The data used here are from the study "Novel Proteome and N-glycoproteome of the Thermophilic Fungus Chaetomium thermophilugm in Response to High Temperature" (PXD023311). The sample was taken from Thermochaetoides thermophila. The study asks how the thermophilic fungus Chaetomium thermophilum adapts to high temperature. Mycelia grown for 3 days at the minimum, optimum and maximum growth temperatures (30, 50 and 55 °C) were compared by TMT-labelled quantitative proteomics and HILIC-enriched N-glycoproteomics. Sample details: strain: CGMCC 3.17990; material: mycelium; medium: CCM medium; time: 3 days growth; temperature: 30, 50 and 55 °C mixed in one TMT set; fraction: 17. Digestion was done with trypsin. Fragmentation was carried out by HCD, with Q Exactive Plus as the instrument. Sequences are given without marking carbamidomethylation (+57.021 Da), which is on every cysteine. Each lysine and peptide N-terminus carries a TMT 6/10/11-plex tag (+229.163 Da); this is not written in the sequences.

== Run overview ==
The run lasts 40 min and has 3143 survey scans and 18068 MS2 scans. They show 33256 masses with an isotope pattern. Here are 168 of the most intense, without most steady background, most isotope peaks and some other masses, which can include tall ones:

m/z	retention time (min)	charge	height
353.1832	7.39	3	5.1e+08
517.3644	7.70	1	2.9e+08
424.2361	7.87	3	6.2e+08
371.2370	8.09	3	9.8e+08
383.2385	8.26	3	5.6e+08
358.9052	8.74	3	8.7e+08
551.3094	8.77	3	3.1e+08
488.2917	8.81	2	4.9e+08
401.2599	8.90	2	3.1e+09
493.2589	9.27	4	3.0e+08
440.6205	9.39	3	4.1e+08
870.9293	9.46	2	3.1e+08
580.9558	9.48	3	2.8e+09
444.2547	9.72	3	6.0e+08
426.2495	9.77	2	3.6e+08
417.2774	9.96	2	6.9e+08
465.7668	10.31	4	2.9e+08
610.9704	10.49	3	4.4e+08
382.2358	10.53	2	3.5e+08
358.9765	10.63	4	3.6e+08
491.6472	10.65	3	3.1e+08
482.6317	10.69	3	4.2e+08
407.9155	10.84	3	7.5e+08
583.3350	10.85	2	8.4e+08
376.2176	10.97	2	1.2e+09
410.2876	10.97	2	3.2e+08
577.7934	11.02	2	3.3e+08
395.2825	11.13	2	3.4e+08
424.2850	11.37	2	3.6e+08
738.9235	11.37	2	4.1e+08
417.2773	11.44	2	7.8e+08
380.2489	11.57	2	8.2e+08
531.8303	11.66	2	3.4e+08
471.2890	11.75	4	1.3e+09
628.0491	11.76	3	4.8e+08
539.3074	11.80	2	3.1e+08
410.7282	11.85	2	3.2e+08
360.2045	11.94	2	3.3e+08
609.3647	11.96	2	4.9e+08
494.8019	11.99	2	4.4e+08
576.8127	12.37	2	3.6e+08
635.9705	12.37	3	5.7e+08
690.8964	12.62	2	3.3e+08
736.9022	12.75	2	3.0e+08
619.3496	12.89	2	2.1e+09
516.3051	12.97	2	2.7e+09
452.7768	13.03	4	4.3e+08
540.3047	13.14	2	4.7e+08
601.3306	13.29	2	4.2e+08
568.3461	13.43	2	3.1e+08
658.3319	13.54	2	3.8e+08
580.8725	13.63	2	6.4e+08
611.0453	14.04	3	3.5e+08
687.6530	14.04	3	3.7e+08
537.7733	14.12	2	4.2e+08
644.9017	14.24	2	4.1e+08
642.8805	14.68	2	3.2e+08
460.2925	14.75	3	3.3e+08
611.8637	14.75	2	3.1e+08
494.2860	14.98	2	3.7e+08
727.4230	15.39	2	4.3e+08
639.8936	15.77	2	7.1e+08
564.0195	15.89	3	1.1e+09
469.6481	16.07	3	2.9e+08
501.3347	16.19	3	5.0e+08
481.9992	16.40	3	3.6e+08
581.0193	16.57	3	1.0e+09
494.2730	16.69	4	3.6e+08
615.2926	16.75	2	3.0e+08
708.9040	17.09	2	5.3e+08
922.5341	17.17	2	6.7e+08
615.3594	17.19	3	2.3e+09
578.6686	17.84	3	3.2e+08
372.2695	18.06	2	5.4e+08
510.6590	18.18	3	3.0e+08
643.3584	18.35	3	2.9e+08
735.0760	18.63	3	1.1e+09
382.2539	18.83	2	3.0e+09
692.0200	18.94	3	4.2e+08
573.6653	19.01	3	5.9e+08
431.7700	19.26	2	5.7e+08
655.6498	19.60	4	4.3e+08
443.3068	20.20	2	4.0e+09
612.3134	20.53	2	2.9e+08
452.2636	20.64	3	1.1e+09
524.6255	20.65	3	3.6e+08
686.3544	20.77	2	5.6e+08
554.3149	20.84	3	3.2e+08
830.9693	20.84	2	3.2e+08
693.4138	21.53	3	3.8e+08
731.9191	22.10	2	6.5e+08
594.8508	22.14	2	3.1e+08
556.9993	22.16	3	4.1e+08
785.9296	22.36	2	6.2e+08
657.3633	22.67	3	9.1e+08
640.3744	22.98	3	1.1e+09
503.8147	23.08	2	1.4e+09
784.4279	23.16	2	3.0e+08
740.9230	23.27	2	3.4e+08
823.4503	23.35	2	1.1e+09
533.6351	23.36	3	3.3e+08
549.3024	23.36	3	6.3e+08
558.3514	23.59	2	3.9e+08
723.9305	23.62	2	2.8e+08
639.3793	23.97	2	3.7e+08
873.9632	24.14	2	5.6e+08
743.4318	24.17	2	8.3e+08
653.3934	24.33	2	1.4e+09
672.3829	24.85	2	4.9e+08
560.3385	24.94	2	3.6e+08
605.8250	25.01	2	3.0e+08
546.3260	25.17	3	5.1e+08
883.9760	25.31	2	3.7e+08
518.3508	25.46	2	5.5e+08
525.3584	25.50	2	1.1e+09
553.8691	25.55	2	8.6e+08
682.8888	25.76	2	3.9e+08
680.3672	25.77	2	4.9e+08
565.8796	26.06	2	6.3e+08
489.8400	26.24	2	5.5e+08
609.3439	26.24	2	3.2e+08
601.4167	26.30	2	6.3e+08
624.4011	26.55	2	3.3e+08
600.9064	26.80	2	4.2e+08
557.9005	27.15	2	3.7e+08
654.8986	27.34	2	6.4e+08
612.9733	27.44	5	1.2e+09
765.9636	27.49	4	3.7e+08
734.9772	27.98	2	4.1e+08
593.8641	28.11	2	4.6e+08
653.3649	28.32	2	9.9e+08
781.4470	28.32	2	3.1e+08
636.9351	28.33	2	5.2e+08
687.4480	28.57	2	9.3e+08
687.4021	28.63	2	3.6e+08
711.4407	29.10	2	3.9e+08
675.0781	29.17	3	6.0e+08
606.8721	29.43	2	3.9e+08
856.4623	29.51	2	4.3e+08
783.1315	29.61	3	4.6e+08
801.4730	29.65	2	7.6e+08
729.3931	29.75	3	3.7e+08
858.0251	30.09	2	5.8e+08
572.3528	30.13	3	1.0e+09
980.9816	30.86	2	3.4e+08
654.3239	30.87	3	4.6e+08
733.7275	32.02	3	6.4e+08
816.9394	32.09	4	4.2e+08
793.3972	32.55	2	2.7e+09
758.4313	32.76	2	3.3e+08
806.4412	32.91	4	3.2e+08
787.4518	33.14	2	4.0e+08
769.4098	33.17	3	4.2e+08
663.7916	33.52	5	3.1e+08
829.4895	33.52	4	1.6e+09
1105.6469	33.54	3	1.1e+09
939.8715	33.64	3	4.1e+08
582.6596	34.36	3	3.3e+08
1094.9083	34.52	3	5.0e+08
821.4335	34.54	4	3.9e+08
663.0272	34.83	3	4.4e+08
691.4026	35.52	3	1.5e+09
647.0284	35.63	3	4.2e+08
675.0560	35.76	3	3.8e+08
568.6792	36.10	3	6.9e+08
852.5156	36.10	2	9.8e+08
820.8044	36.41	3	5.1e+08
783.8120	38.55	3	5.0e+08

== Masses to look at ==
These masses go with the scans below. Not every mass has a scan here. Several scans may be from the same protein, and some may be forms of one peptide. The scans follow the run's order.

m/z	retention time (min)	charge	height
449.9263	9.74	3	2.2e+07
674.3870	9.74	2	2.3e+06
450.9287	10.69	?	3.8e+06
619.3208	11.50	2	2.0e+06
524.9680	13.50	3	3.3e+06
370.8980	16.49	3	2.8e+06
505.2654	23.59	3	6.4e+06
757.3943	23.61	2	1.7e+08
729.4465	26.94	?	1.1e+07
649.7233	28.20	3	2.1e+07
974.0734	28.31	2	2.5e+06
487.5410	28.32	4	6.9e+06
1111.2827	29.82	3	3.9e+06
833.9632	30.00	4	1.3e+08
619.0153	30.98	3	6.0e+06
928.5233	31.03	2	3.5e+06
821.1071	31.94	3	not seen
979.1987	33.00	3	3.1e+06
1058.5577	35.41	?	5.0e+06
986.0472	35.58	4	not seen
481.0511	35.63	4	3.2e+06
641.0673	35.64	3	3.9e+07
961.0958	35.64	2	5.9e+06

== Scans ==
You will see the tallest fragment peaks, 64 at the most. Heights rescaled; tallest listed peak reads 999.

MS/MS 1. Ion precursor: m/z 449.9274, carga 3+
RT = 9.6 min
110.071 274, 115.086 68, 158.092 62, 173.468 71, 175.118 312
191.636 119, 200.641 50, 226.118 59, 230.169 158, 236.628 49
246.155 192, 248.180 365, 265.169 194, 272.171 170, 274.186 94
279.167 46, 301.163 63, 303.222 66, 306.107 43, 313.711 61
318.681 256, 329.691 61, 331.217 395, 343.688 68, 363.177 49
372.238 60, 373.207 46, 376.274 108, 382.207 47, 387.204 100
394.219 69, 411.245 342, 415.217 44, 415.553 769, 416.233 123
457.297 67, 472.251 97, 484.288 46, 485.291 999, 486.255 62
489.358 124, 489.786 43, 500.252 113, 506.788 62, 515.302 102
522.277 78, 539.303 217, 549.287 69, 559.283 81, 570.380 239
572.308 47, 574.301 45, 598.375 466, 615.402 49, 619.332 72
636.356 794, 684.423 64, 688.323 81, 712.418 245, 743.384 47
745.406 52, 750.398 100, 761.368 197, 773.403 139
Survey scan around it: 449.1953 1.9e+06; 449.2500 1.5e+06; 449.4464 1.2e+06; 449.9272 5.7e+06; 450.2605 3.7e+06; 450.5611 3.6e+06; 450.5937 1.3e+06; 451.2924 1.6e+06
Possible peptides:
* TPGLNPQHVR: 0.99
From: Pyruvate carboxylase (CTHT_0073000, G0SHQ5, Chaetomium thermophilum)
Explained peaks:
y1 +R	175.118
y2 +V	274.186
y3 +H	411.245
y4 +Q	539.303
y5 +P	636.356
y5++	318.681
y6 +N	750.398
b1 +T	331.217
b3 +PG	485.291
b4 +L	598.375
b5 +N	712.418
y1-NH3	158.092
y3-NH3	394.219
y4-NH3	522.277
y5-NH3	619.332
a1	303.222
a3	457.297
a4	570.380
a5	684.423
int. PQ	226.118
int. PQH	363.177
int. PGLN	382.207
immonium H	110.071
tag ion	230.169

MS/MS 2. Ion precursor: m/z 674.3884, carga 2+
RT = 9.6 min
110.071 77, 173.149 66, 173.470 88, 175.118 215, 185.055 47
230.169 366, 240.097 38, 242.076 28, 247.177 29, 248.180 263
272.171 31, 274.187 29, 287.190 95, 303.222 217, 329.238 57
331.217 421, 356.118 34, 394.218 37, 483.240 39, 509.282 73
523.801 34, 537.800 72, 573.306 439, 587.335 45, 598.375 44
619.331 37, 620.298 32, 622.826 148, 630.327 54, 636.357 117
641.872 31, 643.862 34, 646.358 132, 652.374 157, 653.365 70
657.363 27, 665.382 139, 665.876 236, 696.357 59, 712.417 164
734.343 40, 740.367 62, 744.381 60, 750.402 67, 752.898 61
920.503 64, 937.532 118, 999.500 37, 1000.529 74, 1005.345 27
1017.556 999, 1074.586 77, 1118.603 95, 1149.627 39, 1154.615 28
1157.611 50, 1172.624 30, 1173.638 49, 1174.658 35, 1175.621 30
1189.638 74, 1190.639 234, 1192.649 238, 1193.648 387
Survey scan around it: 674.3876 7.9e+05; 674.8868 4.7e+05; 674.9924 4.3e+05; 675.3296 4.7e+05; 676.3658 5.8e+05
Same neutral mass as scan 1, in a different charge state and at about the same time. Recurring here: scan 1's b1, b4, b5, y1, y2, y5 and y6.
Possible peptides:
* TPGLNPQHVR: 0.99
From: Pyruvate carboxylase (CTHT_0073000, G0SHQ5, Chaetomium thermophilum)
Explained peaks:
y1 +R	175.118
y2 +V	274.187
y5 +PQH	636.357
y6 +N	750.402
y8 +GL	920.503
y9 +P	1017.556
y9++	509.282
b1 +T	331.217
b4 +PGL	598.375
b5 +N	712.417
b7 +PQ	937.532
b8 +H	1074.586
b8++	537.800
b9++ +V	587.335
y3-NH3	394.218
y5-NH3	619.331
y9-NH3	1000.529
a1	303.222
p-H2O++	665.382
p-NH3++	665.876
immonium H	110.071
tag ion	230.169

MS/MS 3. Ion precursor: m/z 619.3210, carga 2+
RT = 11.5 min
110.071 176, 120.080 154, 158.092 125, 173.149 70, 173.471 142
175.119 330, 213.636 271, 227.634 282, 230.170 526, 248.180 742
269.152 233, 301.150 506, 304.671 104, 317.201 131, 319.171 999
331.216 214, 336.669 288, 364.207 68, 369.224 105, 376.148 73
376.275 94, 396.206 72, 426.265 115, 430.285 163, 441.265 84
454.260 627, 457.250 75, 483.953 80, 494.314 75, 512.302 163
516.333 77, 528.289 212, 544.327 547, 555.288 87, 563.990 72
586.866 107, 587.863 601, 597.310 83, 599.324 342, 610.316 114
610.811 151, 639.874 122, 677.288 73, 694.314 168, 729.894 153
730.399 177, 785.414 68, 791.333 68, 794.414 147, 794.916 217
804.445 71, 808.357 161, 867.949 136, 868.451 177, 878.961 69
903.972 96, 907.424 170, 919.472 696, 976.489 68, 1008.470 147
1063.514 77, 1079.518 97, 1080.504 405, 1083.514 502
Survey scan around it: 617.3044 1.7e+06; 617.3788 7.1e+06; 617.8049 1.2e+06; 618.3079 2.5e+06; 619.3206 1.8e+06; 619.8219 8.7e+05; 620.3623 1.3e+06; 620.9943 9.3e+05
Possible peptides:
* TVNPYDGSR: 0.99
From: Transcription elongation factor SPT5 (CTHT_0018030, G0S2P9, Chaetomium thermophilum)
Explained peaks:
y1 +R	175.119
y3 +GS	319.171
y6 +PYD	694.314
y7 +N	808.357
y8 +V	907.424
b1 +T	331.216
b2 +V	430.285
b3 +N	544.327
b5 +PY	804.445
b6 +D	919.472
b7 +G	976.489
b8 +S	1063.514
y1-NH3	158.092
y6-NH3	677.288
y7-NH3	791.333
a3	516.333
p-H2O++	610.316
p-NH3++	610.811
int. PYD	376.148
tag ion	230.170

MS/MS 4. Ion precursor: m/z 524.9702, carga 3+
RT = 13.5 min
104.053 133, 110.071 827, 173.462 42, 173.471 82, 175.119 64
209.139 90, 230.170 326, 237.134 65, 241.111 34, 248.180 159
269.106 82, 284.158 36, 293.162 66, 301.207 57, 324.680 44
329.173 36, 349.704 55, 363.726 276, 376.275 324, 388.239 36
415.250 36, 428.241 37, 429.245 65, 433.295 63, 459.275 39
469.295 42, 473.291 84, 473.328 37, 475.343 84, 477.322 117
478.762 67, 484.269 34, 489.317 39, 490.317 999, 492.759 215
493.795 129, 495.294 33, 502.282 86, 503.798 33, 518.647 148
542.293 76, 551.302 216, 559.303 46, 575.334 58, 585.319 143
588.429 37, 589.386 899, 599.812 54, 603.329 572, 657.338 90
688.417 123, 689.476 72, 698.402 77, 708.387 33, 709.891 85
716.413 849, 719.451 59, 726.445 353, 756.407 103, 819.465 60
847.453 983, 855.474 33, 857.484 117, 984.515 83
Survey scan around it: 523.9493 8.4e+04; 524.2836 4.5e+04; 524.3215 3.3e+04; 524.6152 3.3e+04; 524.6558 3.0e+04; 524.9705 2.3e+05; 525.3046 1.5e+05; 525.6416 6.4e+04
Possible peptides:
* ANSTIMHVNK: 0.99
From: Pyruvate carboxylase (CTHT_0073000, G0SHQ5, Chaetomium thermophilum)
Explained peaks:
y1 +K	376.275
y2 +N	490.317
y3 +V	589.386
y4 +H	726.445
y4++	363.726
y5 +M	857.484
y5++	429.245
b1 +A	301.207
b2 +N	415.250
b3 +S	502.282
b4 +T	603.329
b5 +I	716.413
b6 +M	847.453
b7 +H	984.515
b7++	492.759
b8++ +V	542.293
y2-NH3	473.291
b3-H2O	484.269
b4-H2O	585.319
b5-H2O	698.402
a4	575.334
a5	688.417
int. HV-CO	209.139
int. HV	237.134
int. MH-CO	241.111
int. MH	269.106
immonium M	104.053
immonium H	110.071
tag ion	230.170

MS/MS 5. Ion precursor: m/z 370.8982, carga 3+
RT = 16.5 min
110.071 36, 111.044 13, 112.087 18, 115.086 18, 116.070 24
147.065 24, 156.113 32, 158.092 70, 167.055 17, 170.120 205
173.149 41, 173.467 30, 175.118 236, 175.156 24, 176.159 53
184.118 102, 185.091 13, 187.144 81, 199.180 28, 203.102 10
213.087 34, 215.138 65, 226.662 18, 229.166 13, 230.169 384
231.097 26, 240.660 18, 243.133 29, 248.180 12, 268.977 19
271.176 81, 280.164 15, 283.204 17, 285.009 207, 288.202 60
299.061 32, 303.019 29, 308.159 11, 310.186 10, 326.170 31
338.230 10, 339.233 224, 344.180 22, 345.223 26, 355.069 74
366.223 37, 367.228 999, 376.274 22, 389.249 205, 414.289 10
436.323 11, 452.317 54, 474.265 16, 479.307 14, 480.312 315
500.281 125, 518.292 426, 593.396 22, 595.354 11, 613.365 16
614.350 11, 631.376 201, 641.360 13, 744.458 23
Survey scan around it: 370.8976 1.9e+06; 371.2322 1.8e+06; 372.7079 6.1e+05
Possible peptides:
* HLLETLR: 0.99
From: Transcription initiation factor TFIID subunit-like protein (CTHT_0068280, G0SH10, Chaetomium thermophilum)
Explained peaks:
y1 +R	175.118
y2 +L	288.202
y3 +T	389.249
y4 +E	518.292
y5 +L	631.376
y6 +L	744.458
b1 +H	367.228
b1++	184.118
b2 +L	480.312
b2++	240.660
b3 +L	593.396
y1-NH3	158.092
y2-NH3	271.176
y4-H2O	500.281
y5-H2O	613.365
y5-NH3	614.350
a1	339.233
a2	452.317
int. TL-CO	187.144
int. ET-CO	203.102
int. ET-H2O	213.087
int. TL	215.138
int. ET	231.097
int. LE	243.133
int. LET-H2O	326.170
int. LET	344.180
immonium H	110.071
immonium R-NH3	112.087
tag ion	230.169

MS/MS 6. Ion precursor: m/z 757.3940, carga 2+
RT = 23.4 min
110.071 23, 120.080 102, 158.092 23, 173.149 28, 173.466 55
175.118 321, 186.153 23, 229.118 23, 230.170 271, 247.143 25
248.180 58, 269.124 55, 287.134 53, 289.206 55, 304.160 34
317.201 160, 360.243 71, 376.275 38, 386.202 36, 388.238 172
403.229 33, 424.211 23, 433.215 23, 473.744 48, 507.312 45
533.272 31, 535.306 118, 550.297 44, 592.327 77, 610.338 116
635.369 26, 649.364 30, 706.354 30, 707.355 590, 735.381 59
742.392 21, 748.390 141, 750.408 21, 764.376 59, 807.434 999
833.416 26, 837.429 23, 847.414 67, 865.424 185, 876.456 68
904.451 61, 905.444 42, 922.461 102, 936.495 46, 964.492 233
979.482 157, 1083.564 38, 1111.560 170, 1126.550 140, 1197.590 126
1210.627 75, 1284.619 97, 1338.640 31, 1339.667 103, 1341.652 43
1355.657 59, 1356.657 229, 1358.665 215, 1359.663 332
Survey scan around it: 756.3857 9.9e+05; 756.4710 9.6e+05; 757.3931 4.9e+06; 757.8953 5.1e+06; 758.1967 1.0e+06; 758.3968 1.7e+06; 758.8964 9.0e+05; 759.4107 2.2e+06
Possible peptides:
* SAFGN(+0.98)GTVFVER: 0.99
From: Pyruvate carboxylase (CTHT_0073000, G0SHQ5, Chaetomium thermophilum)
Explained peaks:
y1 +R	175.118
y2 +E	304.160
y3 +V	403.229
y4 +F	550.297
y5 +V	649.364
y6 +T	750.408
y7 +G	807.434
y8 +N(+0.98)	922.461
y9 +G	979.482
y10 +F	1126.550
y11 +A	1197.590
b1 +S	317.201
b2 +A	388.238
b3 +F	535.306
b4 +G	592.327
b5 +N(+0.98)	707.355
b6 +G	764.376
b7 +T	865.424
b8 +V	964.492
b9 +F	1111.560
b10 +V	1210.627
b11 +E	1339.667
y1-NH3	158.092
y2-NH3	287.134
y3-NH3	386.202
y4-NH3	533.272
y8-H2O	904.451
b7-H2O	847.414
a1	289.206
a2	360.243
a3	507.312
a7	837.429
a8	936.495
a9	1083.564
p-H2O++	748.390
int. VE	229.118
int. VF	247.143
immonium F	120.080
tag ion	230.170

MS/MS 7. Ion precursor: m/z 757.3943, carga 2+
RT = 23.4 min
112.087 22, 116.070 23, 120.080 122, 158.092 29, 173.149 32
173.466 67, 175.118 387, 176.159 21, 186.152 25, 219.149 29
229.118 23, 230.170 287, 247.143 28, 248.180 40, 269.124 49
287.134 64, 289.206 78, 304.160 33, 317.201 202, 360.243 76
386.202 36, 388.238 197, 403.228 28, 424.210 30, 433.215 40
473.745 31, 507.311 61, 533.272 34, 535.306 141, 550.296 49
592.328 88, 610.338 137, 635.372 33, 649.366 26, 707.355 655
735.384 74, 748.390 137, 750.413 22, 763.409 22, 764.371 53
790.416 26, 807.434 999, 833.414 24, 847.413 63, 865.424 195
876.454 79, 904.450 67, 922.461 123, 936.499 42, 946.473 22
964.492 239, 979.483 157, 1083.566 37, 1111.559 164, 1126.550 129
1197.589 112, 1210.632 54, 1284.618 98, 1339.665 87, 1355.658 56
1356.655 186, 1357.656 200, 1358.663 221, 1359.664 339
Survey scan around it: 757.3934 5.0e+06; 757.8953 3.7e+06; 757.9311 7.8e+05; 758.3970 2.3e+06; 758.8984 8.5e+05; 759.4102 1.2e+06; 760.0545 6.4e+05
Same precursor as scan 6 and at about the same time. Shared peaks include scan 6's y4, y5, y6, y7, y8, y9, y10 and y11.
Possible peptides:
* SAFGN(+0.98)GTVFVER: 0.99
From: Pyruvate carboxylase (CTHT_0073000, G0SHQ5, Chaetomium thermophilum)
Explained peaks:
y1 +R	175.118
y2 +E	304.160
y3 +V	403.228
y4 +F	550.296
y5 +V	649.366
y6 +T	750.413
y7 +G	807.434
y8 +N(+0.98)	922.461
y9 +G	979.483
y10 +F	1126.550
y11 +A	1197.589
b1 +S	317.201
b2 +A	388.238
b3 +F	535.306
b4 +G	592.328
b5 +N(+0.98)	707.355
b6 +G	764.371
b7 +T	865.424
b8 +V	964.492
b9 +F	1111.559
b10 +V	1210.632
b11 +E	1339.665
y1-NH3	158.092
y2-NH3	287.134
y3-NH3	386.202
y4-NH3	533.272
y8-H2O	904.450
b7-H2O	847.413
b8-H2O	946.473
a1	289.206
a2	360.243
a3	507.311
a8	936.499
a9	1083.566
p-H2O++	748.390
int. VF-CO	219.149
int. VE	229.118
int. VF	247.143
immonium R-NH3	112.087
immonium F	120.080
tag ion	230.170

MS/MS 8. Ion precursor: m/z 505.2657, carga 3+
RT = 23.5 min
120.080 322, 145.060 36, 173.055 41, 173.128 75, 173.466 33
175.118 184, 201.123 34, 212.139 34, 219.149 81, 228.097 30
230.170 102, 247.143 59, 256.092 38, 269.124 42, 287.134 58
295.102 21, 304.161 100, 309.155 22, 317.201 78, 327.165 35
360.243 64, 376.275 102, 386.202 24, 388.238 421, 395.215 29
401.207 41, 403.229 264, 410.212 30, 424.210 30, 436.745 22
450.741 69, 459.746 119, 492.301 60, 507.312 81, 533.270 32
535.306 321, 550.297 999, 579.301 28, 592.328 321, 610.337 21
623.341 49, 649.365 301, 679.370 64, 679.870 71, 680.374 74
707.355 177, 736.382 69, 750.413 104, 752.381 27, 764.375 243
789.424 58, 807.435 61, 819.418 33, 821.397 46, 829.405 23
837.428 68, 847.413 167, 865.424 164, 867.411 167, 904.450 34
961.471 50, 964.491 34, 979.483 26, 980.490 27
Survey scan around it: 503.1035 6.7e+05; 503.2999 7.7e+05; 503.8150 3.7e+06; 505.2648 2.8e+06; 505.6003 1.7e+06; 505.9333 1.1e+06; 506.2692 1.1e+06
The same neutral mass as scan 7, at another charge and at about the same time. The peaks in common include scan 7's y1, y2, y3, y4, y5, y6, y7 and y9.
Possible peptides:
* SAFGN(+0.98)GTVFVER: 0.99
From: Pyruvate carboxylase (CTHT_0073000, G0SHQ5, Chaetomium thermophilum)
Explained peaks:
y1 +R	175.118
y2 +E	304.161
y3 +V	403.229
y4 +F	550.297
y5 +V	649.365
y6 +T	750.413
y7 +G	807.435
y9 +GN(+0.98)	979.483
y9+++	327.165
b1 +S	317.201
b2 +A	388.238
b3 +F	535.306
b4 +G	592.328
b5 +N(+0.98)	707.355
b6 +G	764.375
b7 +T	865.424
b8 +V	964.491
y2-NH3	287.134
y3-NH3	386.202
y4-NH3	533.270
y7-H2O	789.424
y7-H2O++	395.215
y8-H2O	904.450
y9-H2O	961.471
b7-H2O	847.413
a2	360.243
a3	507.312
a6	736.382
a7	837.428
int. GN(+0.98)-CO	145.060
int. GN(+0.98)	173.055
int. TV-CO	173.128
int. TV	201.123
int. VF-CO	219.149
int. VF	247.143
immonium F	120.080
tag ion	230.170
y9 iso1	980.490

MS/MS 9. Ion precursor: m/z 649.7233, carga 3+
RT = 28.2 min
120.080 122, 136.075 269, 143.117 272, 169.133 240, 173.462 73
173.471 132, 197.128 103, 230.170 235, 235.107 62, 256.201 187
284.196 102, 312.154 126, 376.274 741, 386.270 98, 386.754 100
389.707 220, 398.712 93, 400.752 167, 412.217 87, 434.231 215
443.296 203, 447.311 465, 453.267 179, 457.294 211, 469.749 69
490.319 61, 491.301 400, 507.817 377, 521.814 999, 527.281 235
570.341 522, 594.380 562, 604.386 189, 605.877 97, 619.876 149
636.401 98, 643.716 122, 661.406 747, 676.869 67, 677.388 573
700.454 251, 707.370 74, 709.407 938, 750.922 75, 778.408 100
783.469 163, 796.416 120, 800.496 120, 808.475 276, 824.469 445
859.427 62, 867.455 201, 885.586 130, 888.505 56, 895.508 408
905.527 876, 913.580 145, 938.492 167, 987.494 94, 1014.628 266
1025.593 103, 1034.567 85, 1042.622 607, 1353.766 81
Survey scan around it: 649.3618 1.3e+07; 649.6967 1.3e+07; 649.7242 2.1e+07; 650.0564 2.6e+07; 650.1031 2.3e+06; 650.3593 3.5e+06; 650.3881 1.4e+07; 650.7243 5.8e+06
Possible peptides:
* RPGLFLEPVDFAK: 0.90
From: Pyruvate carboxylase (CTHT_0073000, G0SHQ5, Chaetomium thermophilum)
Explained peaks:
y1 +K	376.274
y2 +A	447.311
y3 +F	594.380
y4 +D	709.407
y5 +V	808.475
y6 +P	905.527
y6++	453.267
y7 +E	1034.567
b1 +R	386.270
b5	800.496
b5++	400.752
b6 +L	913.580
b6++	457.294
b7 +E	1042.622
b7++	521.814
b8++ +P	570.341
b9++ +V	619.876
b10 +D	1353.766
b10++	677.388
b11++ +F	750.922
y6-NH3	888.505
b4-NH3	636.401
b5-NH3	783.469
b7-NH3	1025.593
a6	885.586
a7	1014.628
p-H2O+++	643.716
int. PV-CO	169.133
int. PV	197.128
int. PVD	312.154
immonium F	120.080
tag ion	230.170

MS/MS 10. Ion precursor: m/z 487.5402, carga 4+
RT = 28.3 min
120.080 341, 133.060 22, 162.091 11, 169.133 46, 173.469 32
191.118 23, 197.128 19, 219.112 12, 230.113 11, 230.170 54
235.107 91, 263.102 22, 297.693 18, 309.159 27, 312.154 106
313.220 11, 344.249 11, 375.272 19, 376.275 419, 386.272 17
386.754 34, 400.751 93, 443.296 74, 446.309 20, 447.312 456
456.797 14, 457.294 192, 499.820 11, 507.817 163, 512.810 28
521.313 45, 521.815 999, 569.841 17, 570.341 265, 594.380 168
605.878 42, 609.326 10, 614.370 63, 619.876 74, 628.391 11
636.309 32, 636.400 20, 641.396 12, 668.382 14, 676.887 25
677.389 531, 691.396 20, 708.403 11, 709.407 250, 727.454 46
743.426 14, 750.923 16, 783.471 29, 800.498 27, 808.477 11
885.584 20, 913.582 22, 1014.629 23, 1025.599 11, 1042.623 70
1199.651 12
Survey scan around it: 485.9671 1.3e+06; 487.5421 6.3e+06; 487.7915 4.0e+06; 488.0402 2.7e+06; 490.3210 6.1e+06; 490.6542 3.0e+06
The same neutral mass as scan 9, in a different charge state and at about the same time. Shared peaks include scan 9's b9++, b10++, b11++, y1, y2, y3, y4 and y5.
Possible peptides:
* RPGLFLEPVDFAK: 0.99
From: Pyruvate carboxylase (CTHT_0073000, G0SHQ5, Chaetomium thermophilum)
Explained peaks:
y1 +K	376.275
y2 +A	447.312
y3 +F	594.380
y3++	297.693
y4 +D	709.407
y5 +V	808.477
b1 +R	386.272
b5	800.498
b5++	400.751
b6 +L	913.582
b6++	457.294
b7 +E	1042.623
b7++	521.815
b8++ +P	570.341
b9++ +V	619.876
b10++ +D	677.389
b11++ +F	750.923
y4-H2O	691.396
b4-NH3	636.400
b5-NH3	783.471
b7-NH3	1025.599
b7-H2O++	512.810
b10-H2O++	668.382
a6	885.584
a7	1014.629
int. PV-CO	169.133
int. FA-CO	191.118
int. PV	197.128
int. FA	219.112
int. DF-CO	235.107
int. DF	263.102
int. PVD	312.154
immonium F	120.080
tag ion	230.170

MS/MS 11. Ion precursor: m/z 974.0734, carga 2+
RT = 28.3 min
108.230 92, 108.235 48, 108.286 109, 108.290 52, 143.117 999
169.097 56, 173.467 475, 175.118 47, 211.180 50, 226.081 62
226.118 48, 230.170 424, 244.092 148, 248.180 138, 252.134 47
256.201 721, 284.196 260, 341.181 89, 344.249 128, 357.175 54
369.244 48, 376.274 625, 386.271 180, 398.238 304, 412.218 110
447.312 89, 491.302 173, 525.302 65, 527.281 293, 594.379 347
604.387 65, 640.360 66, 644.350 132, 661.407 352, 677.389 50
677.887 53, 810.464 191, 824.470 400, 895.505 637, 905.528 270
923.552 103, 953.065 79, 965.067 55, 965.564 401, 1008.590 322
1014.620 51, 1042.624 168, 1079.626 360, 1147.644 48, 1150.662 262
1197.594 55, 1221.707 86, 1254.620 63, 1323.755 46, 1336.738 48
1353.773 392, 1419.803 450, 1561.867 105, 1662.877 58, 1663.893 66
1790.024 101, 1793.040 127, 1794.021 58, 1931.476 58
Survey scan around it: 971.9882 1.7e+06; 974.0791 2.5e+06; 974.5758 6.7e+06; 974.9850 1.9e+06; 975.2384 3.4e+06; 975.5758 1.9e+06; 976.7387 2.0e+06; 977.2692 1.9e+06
The same neutral mass as scan 10, in a different charge state and at about the same time. Shared peaks include scan 10's b1, b7, b10++, y1, y2 and y3.
Possible peptides:
* RPGLFLEPVDFAK: 0.99
From: Pyruvate carboxylase (CTHT_0073000, G0SHQ5, Chaetomium thermophilum)
Explained peaks:
y1 +K	376.274
y2 +A	447.312
y3 +F	594.379
y6 +PVD	905.528
y8 +LE	1147.644
y12	1561.867
b1 +R	386.271
b7	1042.624
b10 +PVD	1353.773
b10++	677.389
b9-NH3	1221.707
b10-NH3	1336.738
p-H2O++	965.067
p-NH3++	965.564
tag ion	230.170
b10++ iso1	677.887

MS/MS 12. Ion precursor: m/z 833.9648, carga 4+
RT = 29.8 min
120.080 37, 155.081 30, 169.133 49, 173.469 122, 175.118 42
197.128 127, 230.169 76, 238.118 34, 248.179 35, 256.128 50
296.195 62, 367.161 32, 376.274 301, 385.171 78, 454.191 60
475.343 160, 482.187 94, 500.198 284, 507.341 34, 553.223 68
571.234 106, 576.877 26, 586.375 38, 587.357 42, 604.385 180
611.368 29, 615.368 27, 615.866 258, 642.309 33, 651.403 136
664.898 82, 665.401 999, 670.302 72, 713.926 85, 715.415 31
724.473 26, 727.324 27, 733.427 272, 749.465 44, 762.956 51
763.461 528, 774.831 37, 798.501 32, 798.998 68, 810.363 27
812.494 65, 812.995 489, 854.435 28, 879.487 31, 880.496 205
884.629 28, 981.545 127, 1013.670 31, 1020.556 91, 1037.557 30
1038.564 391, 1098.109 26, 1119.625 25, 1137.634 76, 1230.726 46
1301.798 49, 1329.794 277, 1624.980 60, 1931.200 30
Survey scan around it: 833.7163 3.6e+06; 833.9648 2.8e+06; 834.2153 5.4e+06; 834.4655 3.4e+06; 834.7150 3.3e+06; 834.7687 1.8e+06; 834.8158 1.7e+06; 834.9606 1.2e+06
Possible peptides:
* KLAIECGVPVVPGTEDAVGTFEEVK with an M+1 precursor: 0.99
From: Pyruvate carboxylase (CTHT_0073000, G0SHQ5, Chaetomium thermophilum)
Explained peaks:
y1 +K	376.274
y2 +V	475.343
y3 +E	604.385
y4 +E	733.427
y5 +F	880.496
y6 +T	981.545
y7 +G	1038.564
y8 +V	1137.634
y14++	854.435
b4	884.629
b5 +E	1013.670
b5++	507.341
b6++ +C	587.357
b7 +G	1230.726
b7++	615.866
b8 +V	1329.794
b8++	665.401
b9++ +P	713.926
b10++ +V	763.461
b11 +V	1624.980
b11++	812.995
b17++	1098.109
y3-H2O	586.375
y4-H2O	715.415
y7-H2O	1020.556
y8-H2O	1119.625
a8	1301.798
int. PG	155.081
int. VP-CO	169.133
int. VP	197.128
int. PGT-H2O	238.118
int. PGT	256.128
int. VPV	296.195
int. PGTE	385.171
int. PGTED	500.198
int. PGTEDA	571.234
immonium F	120.080
tag ion	230.169

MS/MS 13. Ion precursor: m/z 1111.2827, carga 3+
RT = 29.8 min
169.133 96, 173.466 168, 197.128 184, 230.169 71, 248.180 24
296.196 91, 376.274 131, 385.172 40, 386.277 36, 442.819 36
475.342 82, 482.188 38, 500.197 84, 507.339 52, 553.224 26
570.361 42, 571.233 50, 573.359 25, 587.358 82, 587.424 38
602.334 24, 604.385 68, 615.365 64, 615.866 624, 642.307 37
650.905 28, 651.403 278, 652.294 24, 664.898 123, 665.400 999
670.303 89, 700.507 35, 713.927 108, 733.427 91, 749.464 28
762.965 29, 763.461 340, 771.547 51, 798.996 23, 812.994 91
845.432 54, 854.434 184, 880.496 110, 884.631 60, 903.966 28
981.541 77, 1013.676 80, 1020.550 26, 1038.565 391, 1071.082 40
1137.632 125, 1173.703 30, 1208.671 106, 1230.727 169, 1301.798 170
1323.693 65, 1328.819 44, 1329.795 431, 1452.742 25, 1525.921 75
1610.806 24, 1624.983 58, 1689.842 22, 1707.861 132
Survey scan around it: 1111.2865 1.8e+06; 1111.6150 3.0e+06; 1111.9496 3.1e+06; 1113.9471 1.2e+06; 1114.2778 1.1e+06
Possible peptides:
* KLAIECGVPVVPGTEDAVGTFEEVK: 0.99
From: Pyruvate carboxylase (CTHT_0073000, G0SHQ5, Chaetomium thermophilum)
Explained peaks:
y1 +K	376.274
y2 +V	475.342
y3 +E	604.385
y4 +E	733.427
y5 +F	880.496
y6 +T	981.541
y7 +G	1038.565
y8 +V	1137.632
y9 +A	1208.671
y10 +D	1323.693
y11 +E	1452.742
y13 +GT	1610.806
y14 +P	1707.861
y14++	854.434
y15++ +V	903.966
b1 +K	587.424
b2 +L	700.507
b3 +A	771.547
b3++	386.277
b4 +I	884.631
b4++	442.819
b5 +E	1013.676
b5++	507.339
b6 +C	1173.703
b6++	587.358
b7 +G	1230.727
b7++	615.866
b8 +V	1329.795
b8++	665.400
b9++ +P	713.927
b10 +V	1525.921
b10++	763.461
b11 +V	1624.983
b11++	812.994
y7-H2O	1020.550
y14-H2O	1689.842
y14-H2O++	845.432
a8	1301.798
int. VP-CO	169.133
int. VP	197.128
int. VPV	296.196
int. PGTE	385.172
int. PGTED	500.197
int. PGTEDA	571.233
tag ion	230.169

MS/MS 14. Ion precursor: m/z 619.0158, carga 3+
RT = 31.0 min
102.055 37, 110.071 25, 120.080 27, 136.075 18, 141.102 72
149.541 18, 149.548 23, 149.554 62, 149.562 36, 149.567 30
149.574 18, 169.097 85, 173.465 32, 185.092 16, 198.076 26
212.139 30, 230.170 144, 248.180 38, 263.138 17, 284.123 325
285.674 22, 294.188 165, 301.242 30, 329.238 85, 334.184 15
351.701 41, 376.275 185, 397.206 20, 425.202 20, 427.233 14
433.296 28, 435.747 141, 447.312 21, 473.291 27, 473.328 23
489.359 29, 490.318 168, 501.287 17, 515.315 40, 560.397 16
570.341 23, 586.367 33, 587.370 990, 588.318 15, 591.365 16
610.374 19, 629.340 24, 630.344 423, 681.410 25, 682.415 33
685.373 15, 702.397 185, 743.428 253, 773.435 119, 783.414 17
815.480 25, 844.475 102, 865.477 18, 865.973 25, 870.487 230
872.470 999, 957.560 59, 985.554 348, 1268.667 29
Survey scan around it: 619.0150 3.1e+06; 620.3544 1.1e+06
Possible peptides:
* VWDIELPADPNK: 0.99
From: Transcription initiation factor TFIID subunit-like protein (CTHT_0068280, G0SH10, Chaetomium thermophilum)
Explained peaks:
y1 +K	376.275
y2 +N	490.318
y3 +P	587.370
y3++	294.188
y4 +D	702.397
y4++	351.701
y5 +A	773.435
y6 +P	870.487
y6++	435.747
b1 +V	329.238
b2 +W	515.315
b3 +D	630.344
b4 +I	743.428
b5 +E	872.470
b6 +L	985.554
b9 +PAD	1268.667
y2-NH3	473.291
y3-NH3	570.341
y3-NH3++	285.674
y4-NH3	685.373
y6-NH3++	427.233
a1	301.242
a5	844.475
a6	957.560
int. PA-CO	141.102
int. PA	169.097
int. PAD	284.123
int. LPAD	397.206
immonium E	102.055
tag ion	230.170

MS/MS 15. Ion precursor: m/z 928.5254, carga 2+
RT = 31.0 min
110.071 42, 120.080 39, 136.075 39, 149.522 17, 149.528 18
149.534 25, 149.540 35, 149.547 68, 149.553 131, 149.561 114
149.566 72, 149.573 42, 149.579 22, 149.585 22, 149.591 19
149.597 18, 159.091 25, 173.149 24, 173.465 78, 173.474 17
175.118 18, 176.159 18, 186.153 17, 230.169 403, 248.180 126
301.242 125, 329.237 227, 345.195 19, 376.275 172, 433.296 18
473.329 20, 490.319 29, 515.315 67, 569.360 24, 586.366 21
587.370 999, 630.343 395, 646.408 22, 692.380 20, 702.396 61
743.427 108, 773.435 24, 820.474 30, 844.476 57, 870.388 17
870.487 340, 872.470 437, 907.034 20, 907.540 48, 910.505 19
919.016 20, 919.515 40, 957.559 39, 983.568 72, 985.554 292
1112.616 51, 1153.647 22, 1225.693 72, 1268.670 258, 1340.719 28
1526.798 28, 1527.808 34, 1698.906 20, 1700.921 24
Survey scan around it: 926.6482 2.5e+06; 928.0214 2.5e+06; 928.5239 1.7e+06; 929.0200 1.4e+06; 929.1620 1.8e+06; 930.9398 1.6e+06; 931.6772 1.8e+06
Possible peptides:
* VWDIELPADPNK with an M+1 precursor: 0.99
From: Transcription initiation factor TFIID subunit-like protein (CTHT_0068280, G0SH10, Chaetomium thermophilum)
Explained peaks:
y1 +K	376.275
y2 +N	490.319
y3 +P	587.370
y4 +D	702.396
y5 +A	773.435
y6 +P	870.487
y7 +L	983.568
y8 +E	1112.616
y9 +I	1225.693
y10 +D	1340.719
y11 +W	1526.798
b1 +V	329.237
b2 +W	515.315
b3 +D	630.343
b4 +I	743.427
b5 +E	872.470
b6 +L	985.554
b8 +PA	1153.647
b9 +D	1268.670
y3-H2O	569.360
a1	301.242
a5	844.476
a6	957.559
p-H2O++	919.016
p-NH3++	919.515
immonium W	159.091
tag ion	230.169
y11 iso1	1527.808

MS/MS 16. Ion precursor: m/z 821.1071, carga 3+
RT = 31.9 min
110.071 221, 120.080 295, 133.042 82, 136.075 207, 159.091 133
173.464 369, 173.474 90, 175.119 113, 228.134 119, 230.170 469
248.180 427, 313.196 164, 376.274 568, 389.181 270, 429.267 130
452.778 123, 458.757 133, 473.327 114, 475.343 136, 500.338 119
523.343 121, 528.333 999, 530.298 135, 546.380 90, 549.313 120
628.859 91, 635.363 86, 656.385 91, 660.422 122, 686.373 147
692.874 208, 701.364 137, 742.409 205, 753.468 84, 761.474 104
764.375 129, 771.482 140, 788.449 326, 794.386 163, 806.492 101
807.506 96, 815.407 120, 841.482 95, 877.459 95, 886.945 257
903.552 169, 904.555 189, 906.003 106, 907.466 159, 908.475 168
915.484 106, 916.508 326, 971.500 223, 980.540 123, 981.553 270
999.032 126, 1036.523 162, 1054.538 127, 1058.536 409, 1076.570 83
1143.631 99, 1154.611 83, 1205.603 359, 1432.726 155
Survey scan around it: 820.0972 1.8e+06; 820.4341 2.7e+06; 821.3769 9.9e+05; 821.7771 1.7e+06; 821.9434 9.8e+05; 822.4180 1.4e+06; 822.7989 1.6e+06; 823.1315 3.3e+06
Possible peptides:
* AAGVPYQINLFSGVEHGFAVR: 0.99
From: Putative cytoplasm protein (CTHT_0039900, G0S8P8, Chaetomium thermophilum)
Explained peaks:
y1 +R	175.119
y5	549.313
y6 +H	686.373
y7 +E	815.407
y9 +GV	971.500
y10 +S	1058.536
y11 +F	1205.603
y13 +NL	1432.726
b3 +AAG	429.267
b4 +V	528.333
b6 +PY	788.449
b7 +Q	916.508
b9 +IN	1143.631
a4	500.338
int. AGV	228.134
int. PYQ	389.181
immonium H	110.071
immonium F	120.080
immonium Y	136.075
tag ion	230.170

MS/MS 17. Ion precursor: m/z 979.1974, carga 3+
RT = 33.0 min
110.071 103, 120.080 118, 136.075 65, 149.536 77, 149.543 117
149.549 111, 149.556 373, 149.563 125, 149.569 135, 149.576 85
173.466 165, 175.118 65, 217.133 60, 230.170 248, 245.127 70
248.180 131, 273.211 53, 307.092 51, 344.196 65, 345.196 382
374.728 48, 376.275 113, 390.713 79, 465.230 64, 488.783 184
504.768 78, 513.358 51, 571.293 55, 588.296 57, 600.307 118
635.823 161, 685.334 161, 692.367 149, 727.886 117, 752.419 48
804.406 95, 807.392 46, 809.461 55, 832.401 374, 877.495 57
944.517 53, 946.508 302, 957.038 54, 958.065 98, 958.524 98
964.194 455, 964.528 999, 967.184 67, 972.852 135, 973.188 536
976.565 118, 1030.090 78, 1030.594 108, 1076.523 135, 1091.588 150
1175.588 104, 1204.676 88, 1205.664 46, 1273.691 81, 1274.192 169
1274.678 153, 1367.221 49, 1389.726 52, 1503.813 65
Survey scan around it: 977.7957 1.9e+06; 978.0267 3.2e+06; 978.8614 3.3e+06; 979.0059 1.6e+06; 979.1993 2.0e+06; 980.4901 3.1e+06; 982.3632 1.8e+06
Possible peptides: none found

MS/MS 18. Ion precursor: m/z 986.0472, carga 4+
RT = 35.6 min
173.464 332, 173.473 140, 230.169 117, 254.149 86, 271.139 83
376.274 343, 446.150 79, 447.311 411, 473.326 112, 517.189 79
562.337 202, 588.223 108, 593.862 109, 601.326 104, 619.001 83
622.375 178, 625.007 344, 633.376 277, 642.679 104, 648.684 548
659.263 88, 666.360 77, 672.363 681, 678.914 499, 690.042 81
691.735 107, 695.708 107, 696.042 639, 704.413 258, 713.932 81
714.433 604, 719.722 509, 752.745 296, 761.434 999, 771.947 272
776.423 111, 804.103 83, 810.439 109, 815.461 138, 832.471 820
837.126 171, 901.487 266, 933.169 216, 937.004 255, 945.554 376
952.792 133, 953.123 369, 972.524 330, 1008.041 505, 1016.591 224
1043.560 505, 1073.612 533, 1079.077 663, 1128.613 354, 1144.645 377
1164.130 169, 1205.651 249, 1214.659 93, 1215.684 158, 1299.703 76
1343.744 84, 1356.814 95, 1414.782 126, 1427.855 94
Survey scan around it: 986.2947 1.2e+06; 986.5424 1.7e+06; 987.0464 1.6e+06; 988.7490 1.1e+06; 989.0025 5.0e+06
Possible peptides:
* SKPAATTAGIAN(+0.98)SGDAAAAAVATVAQAAGAIAGAADAK: 0.98
From: Glycylpeptide N-tetradecanoyltransferase (CTHT_0018070, G0S2Q3, Chaetomium thermophilum)
Explained peaks:
y1 +K	376.274
y2 +A	447.311
y3 +D	562.337
y4 +A	633.376
y5 +A	704.413
y6 +G	761.434
y7 +A	832.471
y8 +I	945.554
y9 +A	1016.591
y10 +G	1073.612
y11 +A	1144.645
y12 +A	1215.684
y13 +Q	1343.744
y14 +A	1414.782
b8++	593.862
b9++ +G	622.375
b10 +I	1356.814
b10++	678.914
b11 +A	1427.855
b11++	714.433
b12++ +N(+0.98)	771.947
b13++ +S	815.461
b15++ +GD	901.487
b16++ +A	937.004
b17++ +A	972.524
b18++ +A	1008.041
b19++ +A	1043.560
b20++ +A	1079.077
b21++ +V	1128.613
b22++ +A	1164.130
b23++ +T	1214.659
b25++ +VA	1299.703
b23-H2O++	1205.651
int. AQA	271.139
tag ion	230.169

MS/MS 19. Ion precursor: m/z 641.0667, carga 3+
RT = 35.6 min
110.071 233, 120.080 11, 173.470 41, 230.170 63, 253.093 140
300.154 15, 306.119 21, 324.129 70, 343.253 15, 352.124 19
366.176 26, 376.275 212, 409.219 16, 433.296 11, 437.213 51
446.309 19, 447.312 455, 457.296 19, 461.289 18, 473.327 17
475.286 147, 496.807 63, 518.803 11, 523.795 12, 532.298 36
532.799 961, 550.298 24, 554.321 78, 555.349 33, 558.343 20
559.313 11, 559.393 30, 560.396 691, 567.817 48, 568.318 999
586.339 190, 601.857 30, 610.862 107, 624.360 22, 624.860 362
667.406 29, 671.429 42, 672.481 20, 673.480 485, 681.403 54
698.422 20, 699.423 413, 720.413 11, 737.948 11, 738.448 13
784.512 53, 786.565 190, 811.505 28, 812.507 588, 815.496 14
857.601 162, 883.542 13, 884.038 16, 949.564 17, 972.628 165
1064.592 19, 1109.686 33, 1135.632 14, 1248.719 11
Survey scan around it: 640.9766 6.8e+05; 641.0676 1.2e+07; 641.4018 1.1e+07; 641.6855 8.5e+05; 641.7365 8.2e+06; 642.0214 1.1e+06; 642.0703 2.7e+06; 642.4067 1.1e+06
Possible peptides:
* LNELIHDALILAK: 0.99
From: Glycylpeptide N-tetradecanoyltransferase (CTHT_0018070, G0S2Q3, Chaetomium thermophilum)
Explained peaks:
y1 +K	376.275
y2 +A	447.312
y3 +L	560.396
y4 +I	673.480
y5 +L	786.565
y6 +A	857.601
y7 +D	972.628
y8 +H	1109.686
y8++	555.349
b1 +L	343.253
b2 +N	457.296
b3 +E	586.339
b4 +L	699.423
b5 +I	812.507
b6 +H	949.564
b6++	475.286
b7 +D	1064.592
b7++	532.799
b8 +A	1135.632
b8++	568.318
b9 +L	1248.719
b9++	624.860
b10++ +I	681.403
b11++ +L	737.948
b7-H2O++	523.795
b8-H2O++	559.313
a3	558.343
a4	671.429
a5	784.512
int. HD	253.093
int. DAL	300.154
int. HDA	324.129
int. IHD	366.176
int. IHDA	437.213
immonium H	110.071
tag ion	230.170
b11++ iso1	738.448

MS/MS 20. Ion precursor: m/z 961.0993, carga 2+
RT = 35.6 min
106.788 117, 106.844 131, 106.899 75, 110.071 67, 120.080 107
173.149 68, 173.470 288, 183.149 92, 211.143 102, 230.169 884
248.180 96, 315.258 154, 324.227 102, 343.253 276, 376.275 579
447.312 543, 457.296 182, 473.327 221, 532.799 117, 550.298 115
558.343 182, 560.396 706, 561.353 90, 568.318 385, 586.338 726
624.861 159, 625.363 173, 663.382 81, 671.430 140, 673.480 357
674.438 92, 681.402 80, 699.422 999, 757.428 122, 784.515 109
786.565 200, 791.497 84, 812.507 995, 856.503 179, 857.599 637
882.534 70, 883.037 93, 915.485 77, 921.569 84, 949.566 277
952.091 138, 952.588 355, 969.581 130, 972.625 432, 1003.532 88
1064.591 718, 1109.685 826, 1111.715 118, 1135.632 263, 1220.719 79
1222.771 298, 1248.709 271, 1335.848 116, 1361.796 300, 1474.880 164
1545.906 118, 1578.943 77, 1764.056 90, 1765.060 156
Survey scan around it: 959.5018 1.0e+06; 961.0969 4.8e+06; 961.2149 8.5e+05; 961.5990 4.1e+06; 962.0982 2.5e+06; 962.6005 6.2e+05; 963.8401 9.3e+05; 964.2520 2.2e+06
Same neutral mass as scan 19, in a different charge state and at about the same time. Shared peaks include that scan's y1, y2, y3, y4, y5, y6, y7 and y8.
Possible peptides:
* LNELIHDALILAK: 0.99
From: Glycylpeptide N-tetradecanoyltransferase (CTHT_0018070, G0S2Q3, Chaetomium thermophilum)
Explained peaks:
y1 +K	376.275
y2 +A	447.312
y3 +L	560.396
y4 +I	673.480
y5 +L	786.565
y6 +A	857.599
y7 +D	972.625
y8 +H	1109.685
y9 +I	1222.771
y10 +L	1335.848
y12 +NE	1578.943
b1 +L	343.253
b2 +N	457.296
b3 +E	586.338
b4 +L	699.422
b5 +I	812.507
b6 +H	949.566
b7 +D	1064.591
b7++	532.799
b8 +A	1135.632
b8++	568.318
b9 +L	1248.709
b9++	624.861
b10 +I	1361.796
b10++	681.402
b11 +L	1474.880
b12 +A	1545.906
a1	315.258
a3	558.343
a4	671.430
a5	784.515
a6	921.569
a9	1220.719
p-H2O++	952.091
p-NH3++	952.588
immonium H	110.071
tag ion	230.169
b9++ iso1	625.363

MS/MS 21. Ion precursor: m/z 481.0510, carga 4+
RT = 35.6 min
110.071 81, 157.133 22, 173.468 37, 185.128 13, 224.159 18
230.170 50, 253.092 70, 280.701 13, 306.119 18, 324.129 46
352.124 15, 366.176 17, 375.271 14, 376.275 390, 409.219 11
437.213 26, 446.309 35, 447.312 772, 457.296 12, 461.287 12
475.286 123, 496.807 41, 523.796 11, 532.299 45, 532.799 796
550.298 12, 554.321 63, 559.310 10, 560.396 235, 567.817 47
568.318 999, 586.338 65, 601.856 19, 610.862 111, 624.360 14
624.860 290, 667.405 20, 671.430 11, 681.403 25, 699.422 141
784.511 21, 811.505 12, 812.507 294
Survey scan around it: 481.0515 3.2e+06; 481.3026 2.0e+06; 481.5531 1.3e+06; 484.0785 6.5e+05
The same neutral mass as scan 19, at another charge and at about the same time. Recurring here: that scan's b6++, b7++, b8++, b9++, b10++, y1, y2 and y3.
Possible peptides:
* LNELIHDALILAK: 0.99
From: Glycylpeptide N-tetradecanoyltransferase (CTHT_0018070, G0S2Q3, Chaetomium thermophilum)
Explained peaks:
y1 +K	376.275
y2 +A	447.312
y2++	224.159
y3 +L	560.396
y3++	280.701
b2 +LN	457.296
b3 +E	586.338
b4 +L	699.422
b5 +I	812.507
b6++ +H	475.286
b7++ +D	532.799
b8++ +A	568.318
b9++ +L	624.860
b10++ +I	681.403
b7-H2O++	523.796
b8-H2O++	559.310
a4	671.430
a5	784.511
int. AL-CO	157.133
int. AL	185.128
int. HD	253.092
int. HDA	324.129
int. IHD	366.176
int. IHDA	437.213
immonium H	110.071
tag ion	230.170

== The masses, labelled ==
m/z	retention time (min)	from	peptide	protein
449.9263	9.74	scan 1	TPGLNPQHVR	Pyruvate carboxylase (G0SHQ5)
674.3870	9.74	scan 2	TPGLNPQHVR	Pyruvate carboxylase (G0SHQ5)
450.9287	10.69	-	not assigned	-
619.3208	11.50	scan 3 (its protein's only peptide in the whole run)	TVNPYDGSR	Transcription elongation factor SPT5 (G0S2P9) (rests on one peptide)
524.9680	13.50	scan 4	ANSTIMHVNK	Pyruvate carboxylase (G0SHQ5)
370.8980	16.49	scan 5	HLLETLR	Transcription initiation factor TFIID subunit-like protein (G0SH10)
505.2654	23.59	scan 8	SAFGN(+0.98)GTVFVER	Pyruvate carboxylase (G0SHQ5)
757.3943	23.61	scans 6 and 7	SAFGN(+0.98)GTVFVER	Pyruvate carboxylase (G0SHQ5)
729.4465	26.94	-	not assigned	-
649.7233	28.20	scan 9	RPGLFLEPVDFAK	Pyruvate carboxylase (G0SHQ5)
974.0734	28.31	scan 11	RPGLFLEPVDFAK	Pyruvate carboxylase (G0SHQ5)
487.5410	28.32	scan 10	RPGLFLEPVDFAK	Pyruvate carboxylase (G0SHQ5)
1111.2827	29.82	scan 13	KLAIECGVPVVPGTEDAVGTFEEVK	Pyruvate carboxylase (G0SHQ5)
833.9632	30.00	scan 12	KLAIECGVPVVPGTEDAVGTFEEVK with an M+1 precursor	Pyruvate carboxylase (G0SHQ5)
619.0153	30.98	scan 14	VWDIELPADPNK	Transcription initiation factor TFIID subunit-like protein (G0SH10)
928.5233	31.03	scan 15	VWDIELPADPNK with an M+1 precursor	Transcription initiation factor TFIID subunit-like protein (G0SH10)
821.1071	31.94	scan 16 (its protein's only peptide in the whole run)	AAGVPYQINLFSGVEHGFAVR	Putative cytoplasm protein (G0S8P8) (rests on one peptide)
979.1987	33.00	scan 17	not assigned	-
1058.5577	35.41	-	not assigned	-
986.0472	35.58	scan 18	SKPAATTAGIAN(+0.98)SGDAAAAAVATVAQAAGAIAGAADAK	Glycylpeptide N-tetradecanoyltransferase (G0S2Q3)
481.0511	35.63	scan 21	LNELIHDALILAK	Glycylpeptide N-tetradecanoyltransferase (G0S2Q3)
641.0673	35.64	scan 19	LNELIHDALILAK	Glycylpeptide N-tetradecanoyltransferase (G0S2Q3)
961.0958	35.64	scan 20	LNELIHDALILAK	Glycylpeptide N-tetradecanoyltransferase (G0S2Q3)

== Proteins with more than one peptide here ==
- Scans 1, 2, 4, 6, 7, 8, 9, 10, 11, 12 and 13: 5 peptides of Pyruvate carboxylase (CTHT_0073000, G0SHQ5, Chaetomium thermophilum). These scans cover residues 31-40, 160-184, 229-240, 834-843 and 986-998 of its 1192 residues.
- Scans 5, 14 and 15: 2 peptides of Transcription initiation factor TFIID subunit-like protein (CTHT_0068280, G0SH10, Chaetomium thermophilum). These scans cover residues 140-146 and 650-661 of its 767 residues.
- Scans 18, 19, 20 and 21: 2 peptides of Glycylpeptide N-tetradecanoyltransferase (CTHT_0018070, G0S2Q3, Chaetomium thermophilum). These scans cover residues 60-97 and 500-512 of its 578 residues.